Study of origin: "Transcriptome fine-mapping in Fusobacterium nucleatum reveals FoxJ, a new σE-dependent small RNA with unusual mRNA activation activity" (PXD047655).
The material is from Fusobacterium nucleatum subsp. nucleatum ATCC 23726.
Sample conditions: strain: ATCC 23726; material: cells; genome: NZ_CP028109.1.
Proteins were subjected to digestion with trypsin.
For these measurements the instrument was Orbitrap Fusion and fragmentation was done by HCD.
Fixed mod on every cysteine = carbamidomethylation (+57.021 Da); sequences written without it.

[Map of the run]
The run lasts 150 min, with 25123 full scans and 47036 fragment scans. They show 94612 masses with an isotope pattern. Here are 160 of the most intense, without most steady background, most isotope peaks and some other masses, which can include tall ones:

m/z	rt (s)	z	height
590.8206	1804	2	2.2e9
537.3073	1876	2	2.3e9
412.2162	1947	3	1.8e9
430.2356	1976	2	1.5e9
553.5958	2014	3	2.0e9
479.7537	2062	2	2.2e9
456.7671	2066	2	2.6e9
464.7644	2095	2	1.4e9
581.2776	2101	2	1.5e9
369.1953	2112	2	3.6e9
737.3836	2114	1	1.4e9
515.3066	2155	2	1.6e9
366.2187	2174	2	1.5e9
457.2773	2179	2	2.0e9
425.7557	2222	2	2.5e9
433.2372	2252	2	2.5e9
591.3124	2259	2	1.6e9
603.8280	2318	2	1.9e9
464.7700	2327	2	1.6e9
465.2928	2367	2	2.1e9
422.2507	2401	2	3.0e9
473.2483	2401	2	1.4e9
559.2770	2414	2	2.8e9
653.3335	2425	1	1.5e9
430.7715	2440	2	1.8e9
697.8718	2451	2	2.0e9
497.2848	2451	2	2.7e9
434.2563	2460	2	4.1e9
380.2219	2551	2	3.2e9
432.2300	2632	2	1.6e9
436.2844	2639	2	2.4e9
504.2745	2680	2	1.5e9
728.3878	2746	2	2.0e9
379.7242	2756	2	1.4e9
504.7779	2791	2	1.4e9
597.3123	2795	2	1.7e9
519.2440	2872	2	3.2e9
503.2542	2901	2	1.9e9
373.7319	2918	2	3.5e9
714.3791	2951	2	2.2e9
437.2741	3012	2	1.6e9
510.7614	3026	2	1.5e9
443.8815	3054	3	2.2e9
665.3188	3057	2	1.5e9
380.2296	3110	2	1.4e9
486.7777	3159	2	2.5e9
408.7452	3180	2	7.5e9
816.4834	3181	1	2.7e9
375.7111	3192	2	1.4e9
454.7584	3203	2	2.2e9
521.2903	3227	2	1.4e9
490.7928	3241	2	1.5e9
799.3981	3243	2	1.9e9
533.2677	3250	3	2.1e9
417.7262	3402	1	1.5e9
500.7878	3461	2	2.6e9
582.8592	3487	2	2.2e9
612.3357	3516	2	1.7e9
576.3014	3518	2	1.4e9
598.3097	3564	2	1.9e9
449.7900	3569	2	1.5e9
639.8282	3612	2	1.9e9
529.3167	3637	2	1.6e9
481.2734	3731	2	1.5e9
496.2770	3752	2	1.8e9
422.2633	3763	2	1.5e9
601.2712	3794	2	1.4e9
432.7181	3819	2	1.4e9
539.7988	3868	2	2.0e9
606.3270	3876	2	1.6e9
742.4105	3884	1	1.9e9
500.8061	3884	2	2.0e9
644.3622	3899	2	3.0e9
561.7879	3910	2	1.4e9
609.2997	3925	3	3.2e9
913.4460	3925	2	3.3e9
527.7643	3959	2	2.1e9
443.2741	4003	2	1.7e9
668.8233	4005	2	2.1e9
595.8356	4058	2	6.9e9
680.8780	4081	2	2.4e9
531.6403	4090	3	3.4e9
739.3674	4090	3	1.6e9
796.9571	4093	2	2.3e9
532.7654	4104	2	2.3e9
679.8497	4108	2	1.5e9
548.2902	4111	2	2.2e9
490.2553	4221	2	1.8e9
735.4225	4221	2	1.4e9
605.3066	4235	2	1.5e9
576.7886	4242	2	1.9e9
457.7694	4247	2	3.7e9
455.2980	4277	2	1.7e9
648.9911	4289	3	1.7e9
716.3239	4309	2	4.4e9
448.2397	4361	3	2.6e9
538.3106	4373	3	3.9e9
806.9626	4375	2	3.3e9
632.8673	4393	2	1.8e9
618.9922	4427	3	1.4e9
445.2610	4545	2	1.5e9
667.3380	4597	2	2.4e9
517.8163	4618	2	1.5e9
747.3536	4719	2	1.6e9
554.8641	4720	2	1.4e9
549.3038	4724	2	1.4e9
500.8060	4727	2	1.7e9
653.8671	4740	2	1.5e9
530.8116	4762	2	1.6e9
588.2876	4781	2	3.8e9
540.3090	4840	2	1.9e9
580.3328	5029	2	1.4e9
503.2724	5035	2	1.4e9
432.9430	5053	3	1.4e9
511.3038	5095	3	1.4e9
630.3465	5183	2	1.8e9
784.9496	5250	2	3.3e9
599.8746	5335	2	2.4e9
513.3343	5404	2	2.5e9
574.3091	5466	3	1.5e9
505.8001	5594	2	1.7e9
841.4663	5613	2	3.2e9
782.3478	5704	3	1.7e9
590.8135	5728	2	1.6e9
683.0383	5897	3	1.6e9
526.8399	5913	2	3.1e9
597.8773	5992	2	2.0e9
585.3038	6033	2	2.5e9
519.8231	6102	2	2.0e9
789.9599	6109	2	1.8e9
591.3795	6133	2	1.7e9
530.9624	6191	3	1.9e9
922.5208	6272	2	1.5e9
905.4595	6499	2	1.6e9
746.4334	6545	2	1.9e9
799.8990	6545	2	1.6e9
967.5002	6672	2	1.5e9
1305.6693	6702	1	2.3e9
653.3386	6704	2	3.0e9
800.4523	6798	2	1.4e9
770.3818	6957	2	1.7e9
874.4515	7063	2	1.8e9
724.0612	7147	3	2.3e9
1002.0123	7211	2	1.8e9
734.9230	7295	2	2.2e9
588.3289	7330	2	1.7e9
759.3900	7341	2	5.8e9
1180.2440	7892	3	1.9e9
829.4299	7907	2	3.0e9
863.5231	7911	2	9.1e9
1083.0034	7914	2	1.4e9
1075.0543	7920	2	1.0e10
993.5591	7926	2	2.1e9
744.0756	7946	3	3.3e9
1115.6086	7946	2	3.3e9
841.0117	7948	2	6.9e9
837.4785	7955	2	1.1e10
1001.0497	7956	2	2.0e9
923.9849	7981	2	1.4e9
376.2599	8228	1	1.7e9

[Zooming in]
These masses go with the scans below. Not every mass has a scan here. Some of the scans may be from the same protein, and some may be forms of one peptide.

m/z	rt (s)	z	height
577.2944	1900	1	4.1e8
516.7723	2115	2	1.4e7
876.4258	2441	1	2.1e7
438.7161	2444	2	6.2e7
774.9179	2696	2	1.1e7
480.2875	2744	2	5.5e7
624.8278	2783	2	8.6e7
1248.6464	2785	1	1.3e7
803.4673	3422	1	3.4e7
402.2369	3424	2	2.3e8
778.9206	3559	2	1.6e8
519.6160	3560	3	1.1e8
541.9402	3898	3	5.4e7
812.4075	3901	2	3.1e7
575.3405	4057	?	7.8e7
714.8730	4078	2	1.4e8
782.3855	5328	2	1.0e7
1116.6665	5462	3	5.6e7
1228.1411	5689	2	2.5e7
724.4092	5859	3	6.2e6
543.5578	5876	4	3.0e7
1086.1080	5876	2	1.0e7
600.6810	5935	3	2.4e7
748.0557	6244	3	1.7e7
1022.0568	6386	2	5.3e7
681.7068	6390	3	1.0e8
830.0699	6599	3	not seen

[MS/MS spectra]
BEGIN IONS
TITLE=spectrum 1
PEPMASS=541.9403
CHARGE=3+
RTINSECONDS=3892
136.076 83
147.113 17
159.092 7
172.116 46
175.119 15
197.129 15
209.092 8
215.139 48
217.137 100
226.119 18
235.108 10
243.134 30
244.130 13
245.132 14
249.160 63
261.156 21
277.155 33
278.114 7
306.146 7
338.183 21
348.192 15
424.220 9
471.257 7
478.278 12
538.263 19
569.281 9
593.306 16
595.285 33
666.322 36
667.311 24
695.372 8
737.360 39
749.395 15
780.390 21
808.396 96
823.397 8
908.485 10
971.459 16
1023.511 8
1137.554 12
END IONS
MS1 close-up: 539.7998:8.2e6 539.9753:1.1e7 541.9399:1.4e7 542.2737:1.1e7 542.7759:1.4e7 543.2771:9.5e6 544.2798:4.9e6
Best hit: MLEINDKIENYNK [0.99]
From: Adhesion protein FadA (HMPREF0397_2095, D5RFW0)
Peak identities: {"136.076": "Y immonium", "147.113": "y1", "217.137": "a2", "244.130": "y2-NH3", "245.132": "b2", "261.156": "y2", "424.220": "y3", "471.257": "INDK internal", "538.263": "y4", "569.281": "y9++", "667.311": "y5", "780.390": "y6", "908.485": "y7", "1023.511": "y8", "1137.554": "y9"}

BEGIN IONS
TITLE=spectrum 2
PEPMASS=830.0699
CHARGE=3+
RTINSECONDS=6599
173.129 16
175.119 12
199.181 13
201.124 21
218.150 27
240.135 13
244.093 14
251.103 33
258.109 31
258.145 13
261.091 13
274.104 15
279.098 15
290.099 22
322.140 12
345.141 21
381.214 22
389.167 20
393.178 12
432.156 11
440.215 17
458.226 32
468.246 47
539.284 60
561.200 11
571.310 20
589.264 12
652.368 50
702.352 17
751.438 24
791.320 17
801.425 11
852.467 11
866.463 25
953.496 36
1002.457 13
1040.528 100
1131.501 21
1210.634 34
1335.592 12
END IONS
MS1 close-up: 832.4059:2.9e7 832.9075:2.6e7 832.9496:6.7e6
Best hit: LSGEALMGDQEFGISSDVIASYAK [0.99]
From: Uridylate kinase (pyrH, Q8R6G5)
Peak identities: {"173.129": "a2", "201.124": "b2", "218.150": "y2", "240.135": "b3-H2O", "244.093": "DQ internal", "251.103": "SY internal", "258.109": "QE internal", "258.145": "b3", "274.104": "SGE internal", "290.099": "SSD internal", "322.140": "ASY internal", "345.141": "SGEA internal", "381.214": "y3", "389.167": "SSDV internal", "393.178": "ASYA internal", "432.156": "MGDQ internal", "440.215": "b5-H2O", "458.226": "b5", "468.246": "y4", "539.284": "y5", "571.310": "b6", "652.368": "y6", "702.352": "b7", "751.438": "y7", "866.463": "y8", "953.496": "y9", "1002.457": "b10", "1040.528": "y10", "1131.501": "b11", "1210.634": "y12", "1335.592": "b13"}

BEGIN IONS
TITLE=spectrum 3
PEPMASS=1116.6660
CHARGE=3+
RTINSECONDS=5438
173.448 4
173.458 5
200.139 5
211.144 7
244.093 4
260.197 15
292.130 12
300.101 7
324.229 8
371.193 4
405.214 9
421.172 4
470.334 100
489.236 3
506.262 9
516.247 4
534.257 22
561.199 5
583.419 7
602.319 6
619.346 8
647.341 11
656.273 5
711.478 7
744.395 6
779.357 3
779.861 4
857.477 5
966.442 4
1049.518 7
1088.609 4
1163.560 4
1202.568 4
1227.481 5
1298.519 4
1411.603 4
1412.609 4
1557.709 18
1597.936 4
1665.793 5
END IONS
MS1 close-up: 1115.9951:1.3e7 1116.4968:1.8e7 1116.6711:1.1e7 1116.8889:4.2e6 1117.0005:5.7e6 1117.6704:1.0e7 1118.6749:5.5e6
Best hit: unassigned

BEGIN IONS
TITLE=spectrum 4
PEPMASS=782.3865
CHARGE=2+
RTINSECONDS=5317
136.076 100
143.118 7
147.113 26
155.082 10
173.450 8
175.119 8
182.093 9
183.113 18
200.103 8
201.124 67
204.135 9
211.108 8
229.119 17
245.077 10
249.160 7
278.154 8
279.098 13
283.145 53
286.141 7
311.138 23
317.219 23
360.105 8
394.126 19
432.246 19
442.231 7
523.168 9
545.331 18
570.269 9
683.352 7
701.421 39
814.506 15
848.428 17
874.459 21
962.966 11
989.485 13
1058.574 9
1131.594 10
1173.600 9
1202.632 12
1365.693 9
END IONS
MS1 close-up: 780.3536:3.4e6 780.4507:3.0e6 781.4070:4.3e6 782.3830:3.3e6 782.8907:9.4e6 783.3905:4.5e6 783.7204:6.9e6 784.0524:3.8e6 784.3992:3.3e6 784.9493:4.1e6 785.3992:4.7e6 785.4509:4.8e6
Best hit: no confident match
A peptide near this m/z would explain some peaks: EVYDDEIGVIDGIK (2+), giving y1 147.113, b2 229.119, y3 317.219, y4 432.246, y5 545.331, y7 701.421, y8 814.506, y10 1058.574, y11 1173.600

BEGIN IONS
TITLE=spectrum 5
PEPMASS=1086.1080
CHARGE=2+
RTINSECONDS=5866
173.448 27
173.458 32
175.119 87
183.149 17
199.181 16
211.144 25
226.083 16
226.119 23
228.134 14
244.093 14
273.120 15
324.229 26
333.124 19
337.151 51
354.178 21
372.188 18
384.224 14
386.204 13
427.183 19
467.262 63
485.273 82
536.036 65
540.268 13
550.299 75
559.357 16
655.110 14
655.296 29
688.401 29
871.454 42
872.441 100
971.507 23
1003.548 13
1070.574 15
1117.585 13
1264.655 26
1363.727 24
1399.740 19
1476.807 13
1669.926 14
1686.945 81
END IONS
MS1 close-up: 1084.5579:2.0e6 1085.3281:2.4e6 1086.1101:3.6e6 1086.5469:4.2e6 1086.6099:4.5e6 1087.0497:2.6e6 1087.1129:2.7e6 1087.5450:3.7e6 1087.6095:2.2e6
Best hit: ENKLPIIVFNSLDEGNLKK [0.99]
From: Uridylate kinase (pyrH, Q8R6G5)
Peak identities: {"183.149": "LP-CO internal", "211.144": "LP internal", "226.083": "b2-H2O", "228.134": "NL internal", "244.093": "b2", "324.229": "LPI internal", "354.178": "b3-H2O", "372.188": "b3", "467.262": "b4-H2O", "485.273": "b4", "559.357": "y5", "688.401": "y6", "1003.548": "y9", "1117.585": "y10", "1264.655": "y11", "1363.727": "y12", "1476.807": "y13", "1669.926": "y15-NH3", "1686.945": "y15"}

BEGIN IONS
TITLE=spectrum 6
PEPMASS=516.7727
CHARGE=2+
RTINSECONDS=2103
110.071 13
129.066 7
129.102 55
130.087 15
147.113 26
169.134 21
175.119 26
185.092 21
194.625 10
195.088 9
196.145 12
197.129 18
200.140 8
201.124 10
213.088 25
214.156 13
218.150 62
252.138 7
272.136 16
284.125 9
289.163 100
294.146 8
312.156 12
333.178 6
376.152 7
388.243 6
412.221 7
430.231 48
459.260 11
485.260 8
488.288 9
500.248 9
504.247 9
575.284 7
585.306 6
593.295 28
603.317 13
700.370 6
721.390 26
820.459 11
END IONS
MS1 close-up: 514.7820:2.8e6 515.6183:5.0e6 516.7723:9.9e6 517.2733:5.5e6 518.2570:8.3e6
Best hit: DPVKYPDAK [0.99]
From: Uridylate kinase (pyrH, Q8R6G5)
Peak identities: {"129.102": "y1-H2O", "130.087": "y1-NH3", "147.113": "y1", "169.134": "PV-CO internal", "185.092": "a2", "197.129": "PV internal", "200.140": "y2-H2O", "201.124": "y2-NH3", "213.088": "b2", "218.150": "y2", "284.125": "PDA internal", "294.146": "b3-H2O", "312.156": "b3", "333.178": "y3", "376.152": "YPD internal", "412.221": "y4-H2O", "430.231": "y4", "459.260": "y8++", "488.288": "PVKY internal", "504.247": "KYPD internal", "575.284": "y5-H2O", "585.306": "b5-H2O", "593.295": "y5", "603.317": "b5", "700.370": "b6", "721.390": "y6", "820.459": "y7"}

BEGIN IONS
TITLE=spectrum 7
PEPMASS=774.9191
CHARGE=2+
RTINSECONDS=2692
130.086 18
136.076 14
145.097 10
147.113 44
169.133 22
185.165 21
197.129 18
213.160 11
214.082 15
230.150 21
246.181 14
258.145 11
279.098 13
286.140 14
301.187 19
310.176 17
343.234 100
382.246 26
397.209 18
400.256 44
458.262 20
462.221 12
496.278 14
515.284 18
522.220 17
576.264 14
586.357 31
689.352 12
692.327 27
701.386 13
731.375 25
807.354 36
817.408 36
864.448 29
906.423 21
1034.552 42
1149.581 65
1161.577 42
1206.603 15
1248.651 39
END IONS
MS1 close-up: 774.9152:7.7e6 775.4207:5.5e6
Best hit: ATKVDGIYDKDPVK [0.99]
From: Uridylate kinase (pyrH, Q8R6G5)
Peak identities: {"130.086": "y1-NH3", "136.076": "Y immonium", "145.097": "a2", "147.113": "y1", "169.133": "PV-CO internal", "197.129": "PV internal", "230.150": "TK internal", "246.181": "y2", "279.098": "YD internal", "286.140": "DGI internal", "301.187": "b3", "343.234": "y3", "382.246": "b4-H2O", "400.256": "b4", "458.262": "y4", "515.284": "b5", "522.220": "YDKD internal", "586.357": "y5", "701.386": "y6", "864.448": "y7", "1034.552": "y9", "1149.581": "y10", "1206.603": "b11", "1248.651": "y11"}

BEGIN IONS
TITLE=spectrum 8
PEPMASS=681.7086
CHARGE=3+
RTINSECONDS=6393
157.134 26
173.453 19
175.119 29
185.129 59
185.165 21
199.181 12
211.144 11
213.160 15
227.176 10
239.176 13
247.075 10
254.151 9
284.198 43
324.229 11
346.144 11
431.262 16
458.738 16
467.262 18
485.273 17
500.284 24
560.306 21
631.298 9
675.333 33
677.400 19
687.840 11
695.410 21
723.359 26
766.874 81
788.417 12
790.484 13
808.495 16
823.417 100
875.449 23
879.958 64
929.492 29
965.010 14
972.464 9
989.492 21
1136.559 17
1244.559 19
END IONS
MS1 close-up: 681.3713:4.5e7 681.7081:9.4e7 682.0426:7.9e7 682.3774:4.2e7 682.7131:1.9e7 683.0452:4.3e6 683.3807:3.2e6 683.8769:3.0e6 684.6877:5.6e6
Relative to scan 5, this peptide measures about 128.10 Da lighter. The peaks in common include that scan's b4. Shifted by that mass: that scan's y5 to 431.262 (y4 here), y6 to 560.306 (y5 here), y9 to 875.449 (y8 here), y10 to 989.492 (y9 here), y11 to 1136.559 (y10 here).
Best hit: ENKLPIIVFNSLDEGNLK [0.99]
From: Uridylate kinase (pyrH, Q8R6G5)
Peak identities: {"324.229": "LPI internal", "431.262": "y4", "467.262": "b4-H2O", "485.273": "b4", "560.306": "y5", "675.333": "y6", "677.400": "b6-H2O", "695.410": "b6", "788.417": "y7", "790.484": "b7-H2O", "808.495": "b7", "875.449": "y8", "972.464": "y9-NH3", "989.492": "y9", "1136.559": "y10"}

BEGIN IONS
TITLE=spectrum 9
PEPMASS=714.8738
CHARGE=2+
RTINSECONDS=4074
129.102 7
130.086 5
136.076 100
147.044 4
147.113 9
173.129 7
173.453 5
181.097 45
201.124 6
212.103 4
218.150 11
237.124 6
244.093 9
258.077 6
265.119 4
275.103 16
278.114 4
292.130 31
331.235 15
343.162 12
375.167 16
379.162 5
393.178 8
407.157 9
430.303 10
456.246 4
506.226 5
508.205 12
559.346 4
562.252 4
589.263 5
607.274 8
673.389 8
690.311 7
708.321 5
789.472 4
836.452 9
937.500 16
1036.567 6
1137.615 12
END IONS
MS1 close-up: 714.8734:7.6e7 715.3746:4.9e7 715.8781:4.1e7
Best hit: YQTVTYNEVLAK [0.99]
From: Uridylate kinase (pyrH, Q8R6G5)
Peak identities: {"129.102": "y1-H2O", "130.086": "y1-NH3", "136.076": "Y immonium", "147.113": "y1", "201.124": "y2-NH3", "218.150": "y2", "237.124": "TY-CO internal", "244.093": "NE internal", "265.119": "TY internal", "275.103": "b2-NH3", "278.114": "YN internal", "292.130": "b2", "331.235": "y3", "343.162": "NEV internal", "375.167": "b3-H2O", "379.162": "TYN internal", "393.178": "b3", "407.157": "YNE internal", "430.303": "y4", "456.246": "NEVL internal", "506.226": "YNEV internal", "508.205": "TYNE internal", "559.346": "y5", "673.389": "y6", "836.452": "y7", "937.500": "y8", "1036.567": "y9", "1137.615": "y10"}

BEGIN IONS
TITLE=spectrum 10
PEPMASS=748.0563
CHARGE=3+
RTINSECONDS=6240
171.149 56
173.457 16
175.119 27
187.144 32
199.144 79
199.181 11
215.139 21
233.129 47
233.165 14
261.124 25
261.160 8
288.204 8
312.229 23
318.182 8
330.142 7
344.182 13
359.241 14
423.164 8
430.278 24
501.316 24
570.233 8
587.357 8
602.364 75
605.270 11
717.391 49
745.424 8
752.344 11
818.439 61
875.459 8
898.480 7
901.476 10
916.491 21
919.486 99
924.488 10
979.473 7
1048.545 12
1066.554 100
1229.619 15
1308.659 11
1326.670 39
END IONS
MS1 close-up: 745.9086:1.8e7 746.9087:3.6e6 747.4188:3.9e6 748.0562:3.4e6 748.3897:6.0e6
Best hit: VVIFGAGTGNPYFTTDTAAALR [0.99]
From: Uridylate kinase (pyrH, Q8R6G5)
Peak identities: {"171.149": "a2", "175.119": "y1", "199.144": "b2", "233.129": "PY-CO internal", "233.165": "IF-CO internal", "261.124": "PY internal", "261.160": "IF internal", "288.204": "y2", "312.229": "b3", "318.182": "IFG internal", "330.142": "GTGN internal", "359.241": "y3", "430.278": "y4", "501.316": "y5", "587.357": "b6", "602.364": "y6", "717.391": "y7", "745.424": "b8", "818.439": "y8", "898.480": "b10-H2O", "901.476": "y9-H2O", "916.491": "b10", "919.486": "y9", "1048.545": "y10-H2O", "1066.554": "y10", "1229.619": "y11", "1308.659": "y12-H2O", "1326.670": "y12"}

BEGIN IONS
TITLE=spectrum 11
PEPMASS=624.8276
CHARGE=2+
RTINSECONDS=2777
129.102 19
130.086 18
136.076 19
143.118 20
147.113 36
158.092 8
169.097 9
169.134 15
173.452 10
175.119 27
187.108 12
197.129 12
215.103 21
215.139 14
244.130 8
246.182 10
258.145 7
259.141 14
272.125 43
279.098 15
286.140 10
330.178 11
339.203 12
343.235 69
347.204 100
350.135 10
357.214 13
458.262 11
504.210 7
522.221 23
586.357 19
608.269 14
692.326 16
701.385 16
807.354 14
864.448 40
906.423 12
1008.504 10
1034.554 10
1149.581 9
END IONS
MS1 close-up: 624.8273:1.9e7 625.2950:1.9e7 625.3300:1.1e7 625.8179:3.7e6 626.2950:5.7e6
Relative to scan 7, this peptide measures about 300.18 Da lighter. Shared peaks include scan 7's y2, y3, y4, y5, y6, y7, y9 and y10. Shifted by that mass: scan 7's b5 to 215.103 (b2 here), b11 to 906.423 (b8 here).
Best hit: VDGIYDKDPVK [0.99]
From: Uridylate kinase (pyrH, Q8R6G5)
Peak identities: {"129.102": "y1-H2O", "130.086": "y1-NH3", "136.076": "Y immonium", "147.113": "y1", "169.134": "PV-CO internal", "187.108": "a2", "197.129": "PV internal", "215.103": "b2", "244.130": "a3", "246.182": "y2", "272.125": "b3", "279.098": "YD internal", "286.140": "DGI internal", "343.235": "y3", "458.262": "y4", "522.221": "YDKD internal", "586.357": "y5", "701.385": "y6", "864.448": "y7", "906.423": "b8", "1034.554": "y9", "1149.581": "y10"}

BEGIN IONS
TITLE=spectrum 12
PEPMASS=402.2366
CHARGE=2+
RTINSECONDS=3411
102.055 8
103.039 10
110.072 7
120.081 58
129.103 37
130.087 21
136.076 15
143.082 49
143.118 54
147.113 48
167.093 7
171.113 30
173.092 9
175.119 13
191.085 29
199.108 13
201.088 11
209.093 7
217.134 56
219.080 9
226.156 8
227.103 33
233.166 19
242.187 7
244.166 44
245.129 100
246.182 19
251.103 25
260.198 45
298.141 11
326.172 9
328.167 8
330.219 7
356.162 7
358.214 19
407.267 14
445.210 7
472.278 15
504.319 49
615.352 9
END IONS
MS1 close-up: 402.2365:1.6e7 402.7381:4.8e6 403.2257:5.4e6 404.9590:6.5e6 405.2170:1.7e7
Best hit: VAEPFIK [0.99]
From: Uridylate kinase (pyrH, Q8R6G5)
Peak identities: {"102.055": "E immonium", "120.081": "F immonium", "129.103": "y1-H2O", "130.087": "y1-NH3", "143.118": "a2", "147.113": "y1", "171.113": "b2", "242.187": "y2-H2O", "260.198": "y2", "298.141": "AEP internal", "358.214": "PFI internal", "407.267": "y3", "445.210": "AEPF internal", "504.319": "y4", "615.352": "y5-H2O"}

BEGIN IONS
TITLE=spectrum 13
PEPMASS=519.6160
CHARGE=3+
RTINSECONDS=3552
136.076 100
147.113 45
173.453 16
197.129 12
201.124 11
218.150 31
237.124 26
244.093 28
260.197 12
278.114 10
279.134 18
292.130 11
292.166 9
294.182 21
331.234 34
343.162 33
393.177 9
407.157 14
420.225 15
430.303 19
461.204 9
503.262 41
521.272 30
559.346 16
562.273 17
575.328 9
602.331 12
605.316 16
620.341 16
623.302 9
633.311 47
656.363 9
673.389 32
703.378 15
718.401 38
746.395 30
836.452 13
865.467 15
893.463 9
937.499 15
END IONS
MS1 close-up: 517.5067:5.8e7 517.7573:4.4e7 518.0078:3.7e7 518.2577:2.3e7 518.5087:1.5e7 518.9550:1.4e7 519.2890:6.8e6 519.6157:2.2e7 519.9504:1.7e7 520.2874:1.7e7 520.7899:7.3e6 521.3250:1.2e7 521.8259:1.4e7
Relative to scan 9, the neutral mass is about 128.09 Da heavier. Recurring here: that scan's y1, y2, y3, y4, y5, y6, y7 and y8. Moved by the same mass: scan 9's b2 to 420.225 (b3 here), b3 to 521.272 (b4 here).
Best hit: KYQTVTYNEVLAK [0.99]
From: Uridylate kinase (pyrH, Q8R6G5)
Peak identities: {"136.076": "Y immonium", "147.113": "y1", "201.124": "y2-NH3", "218.150": "y2", "244.093": "NE internal", "278.114": "YN internal", "292.130": "YQ internal", "292.166": "b2", "331.234": "y3", "343.162": "NEV internal", "393.177": "YQT internal", "407.157": "YNE internal", "420.225": "b3", "430.303": "y4", "503.262": "b4-H2O", "521.272": "b4", "559.346": "y5", "602.331": "b5-H2O", "620.341": "b5", "656.363": "y6-NH3", "673.389": "y6", "703.378": "b6-H2O", "836.452": "y7", "937.499": "y8"}

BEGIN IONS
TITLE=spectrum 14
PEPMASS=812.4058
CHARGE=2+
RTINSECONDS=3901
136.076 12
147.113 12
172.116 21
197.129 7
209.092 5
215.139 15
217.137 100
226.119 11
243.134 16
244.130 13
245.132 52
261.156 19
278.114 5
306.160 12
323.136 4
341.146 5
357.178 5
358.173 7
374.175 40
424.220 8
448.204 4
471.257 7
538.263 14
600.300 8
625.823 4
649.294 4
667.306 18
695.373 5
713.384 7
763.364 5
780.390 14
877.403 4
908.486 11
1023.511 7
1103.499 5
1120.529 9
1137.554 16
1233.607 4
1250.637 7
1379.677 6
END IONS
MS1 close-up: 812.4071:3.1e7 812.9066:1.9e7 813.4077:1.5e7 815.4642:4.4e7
The same neutral mass as scan 1, at another charge and at about the same time. Shared peaks include scan 1's y2, y3, y4, y5, y6, y7, y8 and y9.
Best hit: MLEINDKIENYNK [0.99]
From: Adhesion protein FadA (HMPREF0397_2095, D5RFW0)
Peak identities: {"136.076": "Y immonium", "147.113": "y1", "215.139": "LE-CO internal", "217.137": "a2", "243.134": "LE internal", "244.130": "y2-NH3", "245.132": "b2", "261.156": "y2", "278.114": "NY internal", "357.178": "EIN internal", "358.173": "NDK internal", "374.175": "b3", "424.220": "y3", "471.257": "INDK internal", "538.263": "y4", "625.823": "y10++", "649.294": "y5-H2O", "667.306": "y5", "763.364": "y6-NH3", "780.390": "y6", "908.486": "y7", "1023.511": "y8", "1120.529": "y9-NH3", "1137.554": "y9", "1233.607": "y10-NH3", "1250.637": "y10", "1379.677": "y11"}

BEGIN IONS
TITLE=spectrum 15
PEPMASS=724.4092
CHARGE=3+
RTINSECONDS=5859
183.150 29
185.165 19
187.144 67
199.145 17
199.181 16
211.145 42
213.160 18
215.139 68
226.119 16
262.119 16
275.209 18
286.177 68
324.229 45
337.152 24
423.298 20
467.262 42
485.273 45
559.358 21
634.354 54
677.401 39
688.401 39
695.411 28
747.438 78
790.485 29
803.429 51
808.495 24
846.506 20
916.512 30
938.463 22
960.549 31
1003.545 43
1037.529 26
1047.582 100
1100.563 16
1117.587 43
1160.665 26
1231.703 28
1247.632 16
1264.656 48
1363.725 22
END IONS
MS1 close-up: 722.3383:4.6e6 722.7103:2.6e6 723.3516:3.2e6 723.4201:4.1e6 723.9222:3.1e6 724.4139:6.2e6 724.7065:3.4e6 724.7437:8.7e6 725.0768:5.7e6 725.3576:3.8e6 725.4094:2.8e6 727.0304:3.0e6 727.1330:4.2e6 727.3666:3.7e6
The same neutral mass as scan 5, in a different charge state and at about the same time. The peaks in common include that scan's b4, y5, y6, y9, y10, y11 and y12.
Best hit: ENKLPIIVFNSLDEGNLKK [0.99]
From: Uridylate kinase (pyrH, Q8R6G5)
Peak identities: {"275.209": "y2", "324.229": "LPI internal", "423.298": "PIIV internal", "467.262": "b4-H2O", "485.273": "b4", "559.358": "y5", "677.401": "b6-H2O", "688.401": "y6", "695.411": "b6", "790.485": "b7-H2O", "803.429": "y7", "808.495": "b7", "916.512": "y8", "1003.545": "y9", "1100.563": "y10-NH3", "1117.587": "y10", "1247.632": "y11-NH3", "1264.656": "y11", "1363.725": "y12"}
Apparently also in the isolation window: TLAISNVLGSTITR (2+), giving b2 215.139, b3 286.177, y6 634.354, y7 747.438, y8 846.506, y9 960.549, y10 1047.582, y11 1160.665, y12 1231.703

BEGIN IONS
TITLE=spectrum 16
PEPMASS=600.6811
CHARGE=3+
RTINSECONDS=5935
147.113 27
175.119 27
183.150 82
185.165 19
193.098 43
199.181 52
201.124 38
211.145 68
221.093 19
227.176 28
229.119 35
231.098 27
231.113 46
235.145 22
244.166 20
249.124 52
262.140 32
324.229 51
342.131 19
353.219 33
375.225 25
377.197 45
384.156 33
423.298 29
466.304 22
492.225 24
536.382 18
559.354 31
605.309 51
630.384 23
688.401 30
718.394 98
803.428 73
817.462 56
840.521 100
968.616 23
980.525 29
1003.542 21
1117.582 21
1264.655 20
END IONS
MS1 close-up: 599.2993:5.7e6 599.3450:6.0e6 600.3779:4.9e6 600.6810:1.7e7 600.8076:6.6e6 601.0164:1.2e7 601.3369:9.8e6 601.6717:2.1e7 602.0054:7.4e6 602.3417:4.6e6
Compared with scan 5, the neutral mass is about 371.18 Da lighter. Recurring here: that scan's y5, y6, y9, y10 and y11.
Best hit: LPIIVFNSLDEGNLKK [0.99]
From: Uridylate kinase (pyrH, Q8R6G5)
Peak identities: {"147.113": "y1", "183.150": "a2", "211.145": "b2", "324.229": "b3", "423.298": "PIIV internal", "536.382": "b5", "559.354": "y5", "688.401": "y6", "803.428": "y7", "1003.542": "y9", "1117.582": "y10", "1264.655": "y11"}
Apparently also in the isolation window: GYYVLLDAMR (2+), giving y1 175.119, b2 221.093, y3 377.197, b3 384.156, y4 492.225, y5 605.309, y6 718.394, y7 817.462, y8 980.525

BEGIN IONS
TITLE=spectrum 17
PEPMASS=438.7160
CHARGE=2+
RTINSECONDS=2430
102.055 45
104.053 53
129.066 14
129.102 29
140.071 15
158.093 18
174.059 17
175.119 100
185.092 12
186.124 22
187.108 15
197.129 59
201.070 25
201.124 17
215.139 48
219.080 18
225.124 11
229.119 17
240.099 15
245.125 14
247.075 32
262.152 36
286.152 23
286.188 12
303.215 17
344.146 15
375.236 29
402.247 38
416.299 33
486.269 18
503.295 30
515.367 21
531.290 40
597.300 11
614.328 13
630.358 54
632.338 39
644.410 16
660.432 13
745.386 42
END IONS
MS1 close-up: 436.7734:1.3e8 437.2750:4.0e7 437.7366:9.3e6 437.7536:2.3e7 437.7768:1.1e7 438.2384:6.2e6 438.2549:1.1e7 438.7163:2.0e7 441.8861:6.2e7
Best hit: MDVEVQR [0.99]
From: Adhesion protein FadA (HMPREF0397_2095, D5RFW0)
Peak identities: {"102.055": "E immonium", "104.053": "M immonium", "158.093": "y1-NH3", "175.119": "y1", "219.080": "a2", "247.075": "b2", "286.152": "y2-NH3", "344.146": "DVE internal", "402.247": "y3", "531.290": "y4", "630.358": "y5", "745.386": "y6"}

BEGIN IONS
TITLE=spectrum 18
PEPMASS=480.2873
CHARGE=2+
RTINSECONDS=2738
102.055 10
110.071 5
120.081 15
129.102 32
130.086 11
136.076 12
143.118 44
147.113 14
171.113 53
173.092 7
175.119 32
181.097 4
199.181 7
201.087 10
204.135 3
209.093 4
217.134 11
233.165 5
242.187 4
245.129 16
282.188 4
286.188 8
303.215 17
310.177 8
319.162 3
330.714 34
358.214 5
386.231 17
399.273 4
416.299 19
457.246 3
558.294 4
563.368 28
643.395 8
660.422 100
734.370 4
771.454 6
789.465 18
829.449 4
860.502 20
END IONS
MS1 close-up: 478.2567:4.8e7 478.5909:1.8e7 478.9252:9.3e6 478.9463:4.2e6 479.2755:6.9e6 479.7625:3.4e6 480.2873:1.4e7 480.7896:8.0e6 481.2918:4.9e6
Compared with scan 12, this peptide measures about 156.10 Da heavier. Recurring here: scan 12's b2. Shifted by that mass: that scan's y1 to 303.215 (y2 here), y2 to 416.299 (y3 here), y3 to 563.368 (y4 here), y4 to 660.422 (y5 here).
Best hit: VAEPFIKR [0.99]
From: Uridylate kinase (pyrH, Q8R6G5)
Peak identities: {"102.055": "E immonium", "120.081": "F immonium", "143.118": "a2", "171.113": "b2", "173.092": "AE-CO internal", "175.119": "y1", "201.087": "AE internal", "217.134": "PF-CO internal", "242.187": "IK internal", "245.129": "PF internal", "282.188": "y4++", "286.188": "y2-NH3", "303.215": "y2", "330.714": "y5++", "358.214": "PFI internal", "386.231": "y6-H2O++", "399.273": "y3-NH3", "416.299": "y3", "563.368": "y4", "643.395": "y5-NH3", "660.422": "y5", "771.454": "y6-H2O", "789.465": "y6", "860.502": "y7"}

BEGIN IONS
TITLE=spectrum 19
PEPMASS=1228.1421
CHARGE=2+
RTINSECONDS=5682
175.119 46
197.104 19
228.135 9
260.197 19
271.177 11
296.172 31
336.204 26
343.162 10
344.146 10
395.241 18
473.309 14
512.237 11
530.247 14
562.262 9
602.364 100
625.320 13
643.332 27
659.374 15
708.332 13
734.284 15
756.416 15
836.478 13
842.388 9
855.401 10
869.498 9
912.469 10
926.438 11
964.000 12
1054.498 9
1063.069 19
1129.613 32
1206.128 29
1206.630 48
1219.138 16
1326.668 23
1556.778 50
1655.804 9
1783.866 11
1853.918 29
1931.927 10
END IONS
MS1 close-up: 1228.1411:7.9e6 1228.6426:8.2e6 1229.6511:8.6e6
Compared with scan 10, the neutral mass is about 213.12 Da heavier. Shared peaks include scan 10's y1, y6 and y12. Shifted by that mass: scan 10's b10 to 1129.613 (b12 here).
Best hit: GRVVIFGAGTGNPYFTTDTAAALR [0.60] or none of these [0.40]
From: Uridylate kinase (pyrH, Q8R6G5), if the peptide is right
Peak identities: {"175.119": "y1", "197.104": "b2-NH3", "271.177": "y2-NH3", "296.172": "b3-NH3", "395.241": "b4-NH3", "602.364": "y6", "1129.613": "b12", "1219.138": "parent-H2O++", "1326.668": "y12", "1655.804": "y16", "1783.866": "y18", "1853.918": "b18"}

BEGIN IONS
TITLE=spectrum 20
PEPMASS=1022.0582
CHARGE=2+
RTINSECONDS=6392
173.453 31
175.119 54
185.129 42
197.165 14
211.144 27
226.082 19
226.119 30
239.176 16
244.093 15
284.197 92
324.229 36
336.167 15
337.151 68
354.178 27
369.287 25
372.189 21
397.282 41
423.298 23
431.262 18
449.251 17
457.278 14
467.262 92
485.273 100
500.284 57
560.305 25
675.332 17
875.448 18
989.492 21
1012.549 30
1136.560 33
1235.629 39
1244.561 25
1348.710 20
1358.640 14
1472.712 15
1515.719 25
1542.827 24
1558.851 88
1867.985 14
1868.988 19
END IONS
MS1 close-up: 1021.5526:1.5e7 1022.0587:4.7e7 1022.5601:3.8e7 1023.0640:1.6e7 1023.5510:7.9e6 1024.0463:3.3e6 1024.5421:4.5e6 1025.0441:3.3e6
The same neutral mass as scan 8, in a different charge state and at about the same time. The peaks in common include that scan's b4, y4, y5, y6, y8, y9 and y10.
Best hit: ENKLPIIVFNSLDEGNLK [0.99]
From: Uridylate kinase (pyrH, Q8R6G5)
Peak identities: {"211.144": "LP internal", "226.082": "b2-H2O", "244.093": "b2", "324.229": "LPI internal", "354.178": "b3-H2O", "372.189": "b3", "423.298": "PIIV internal", "431.262": "y4", "457.278": "a4", "467.262": "b4-H2O", "485.273": "b4", "560.305": "y5", "675.332": "y6", "875.448": "y8", "989.492": "y9", "1136.560": "y10", "1235.629": "y11", "1348.710": "y12", "1558.851": "y14"}
Apparently also in the isolation window: LAVIISAISEEMREPVER (2+), giving y1 175.119, b2 185.129, b3 284.197, b4 397.282, y4 500.284, b14 1542.827, b17 1867.985

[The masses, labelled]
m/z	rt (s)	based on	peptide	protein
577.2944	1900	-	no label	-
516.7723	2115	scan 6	DPVKYPDAK	pyrH
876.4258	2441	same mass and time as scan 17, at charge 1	MDVEVQR	Adhesion protein FadA (D5RFW0)
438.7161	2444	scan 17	MDVEVQR	Adhesion protein FadA (D5RFW0)
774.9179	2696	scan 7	ATKVDGIYDKDPVK	pyrH
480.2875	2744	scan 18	VAEPFIKR	pyrH
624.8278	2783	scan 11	VDGIYDKDPVK	pyrH
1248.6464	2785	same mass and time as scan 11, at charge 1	VDGIYDKDPVK	pyrH
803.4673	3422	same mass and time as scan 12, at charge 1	VAEPFIK	pyrH
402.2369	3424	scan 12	VAEPFIK	pyrH
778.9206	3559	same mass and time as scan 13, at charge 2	KYQTVTYNEVLAK	pyrH
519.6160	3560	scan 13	KYQTVTYNEVLAK	pyrH
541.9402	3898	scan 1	MLEINDKIENYNK	Adhesion protein FadA (D5RFW0)
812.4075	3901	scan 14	MLEINDKIENYNK	Adhesion protein FadA (D5RFW0)
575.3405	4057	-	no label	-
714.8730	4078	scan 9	YQTVTYNEVLAK	pyrH
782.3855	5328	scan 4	no label	-
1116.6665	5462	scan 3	no label	-
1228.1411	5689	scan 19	GRVVIFGAGTGNPYFTTDTAAALR (uncertain)	pyrH, if the peptide is right
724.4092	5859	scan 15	ENKLPIIVFNSLDEGNLKK	pyrH
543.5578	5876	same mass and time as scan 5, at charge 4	ENKLPIIVFNSLDEGNLKK	pyrH
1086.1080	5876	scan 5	ENKLPIIVFNSLDEGNLKK	pyrH
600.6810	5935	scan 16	LPIIVFNSLDEGNLKK	pyrH
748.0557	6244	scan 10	VVIFGAGTGNPYFTTDTAAALR	pyrH
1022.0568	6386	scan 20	ENKLPIIVFNSLDEGNLK	pyrH
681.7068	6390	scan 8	ENKLPIIVFNSLDEGNLK	pyrH
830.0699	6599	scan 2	LSGEALMGDQEFGISSDVIASYAK	pyrH

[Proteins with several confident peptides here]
- Scans 1, 14 and 17: 2 peptides of Adhesion protein FadA (HMPREF0397_2095, D5RFW0). These scans cover residues 91-97 and 102-114 of its 135 residues.
- Scans 2, 5, 6, 7, 8, 9, 10, 11, 12, 13, 15, 16, 18 and 20: 12 peptides of Uridylate kinase (pyrH, Q8R6G5). These scans cover residues 13-36, 110-117, 128-149, 161-192 and 207-225 of its 239 residues. Scan 19 may belong here too.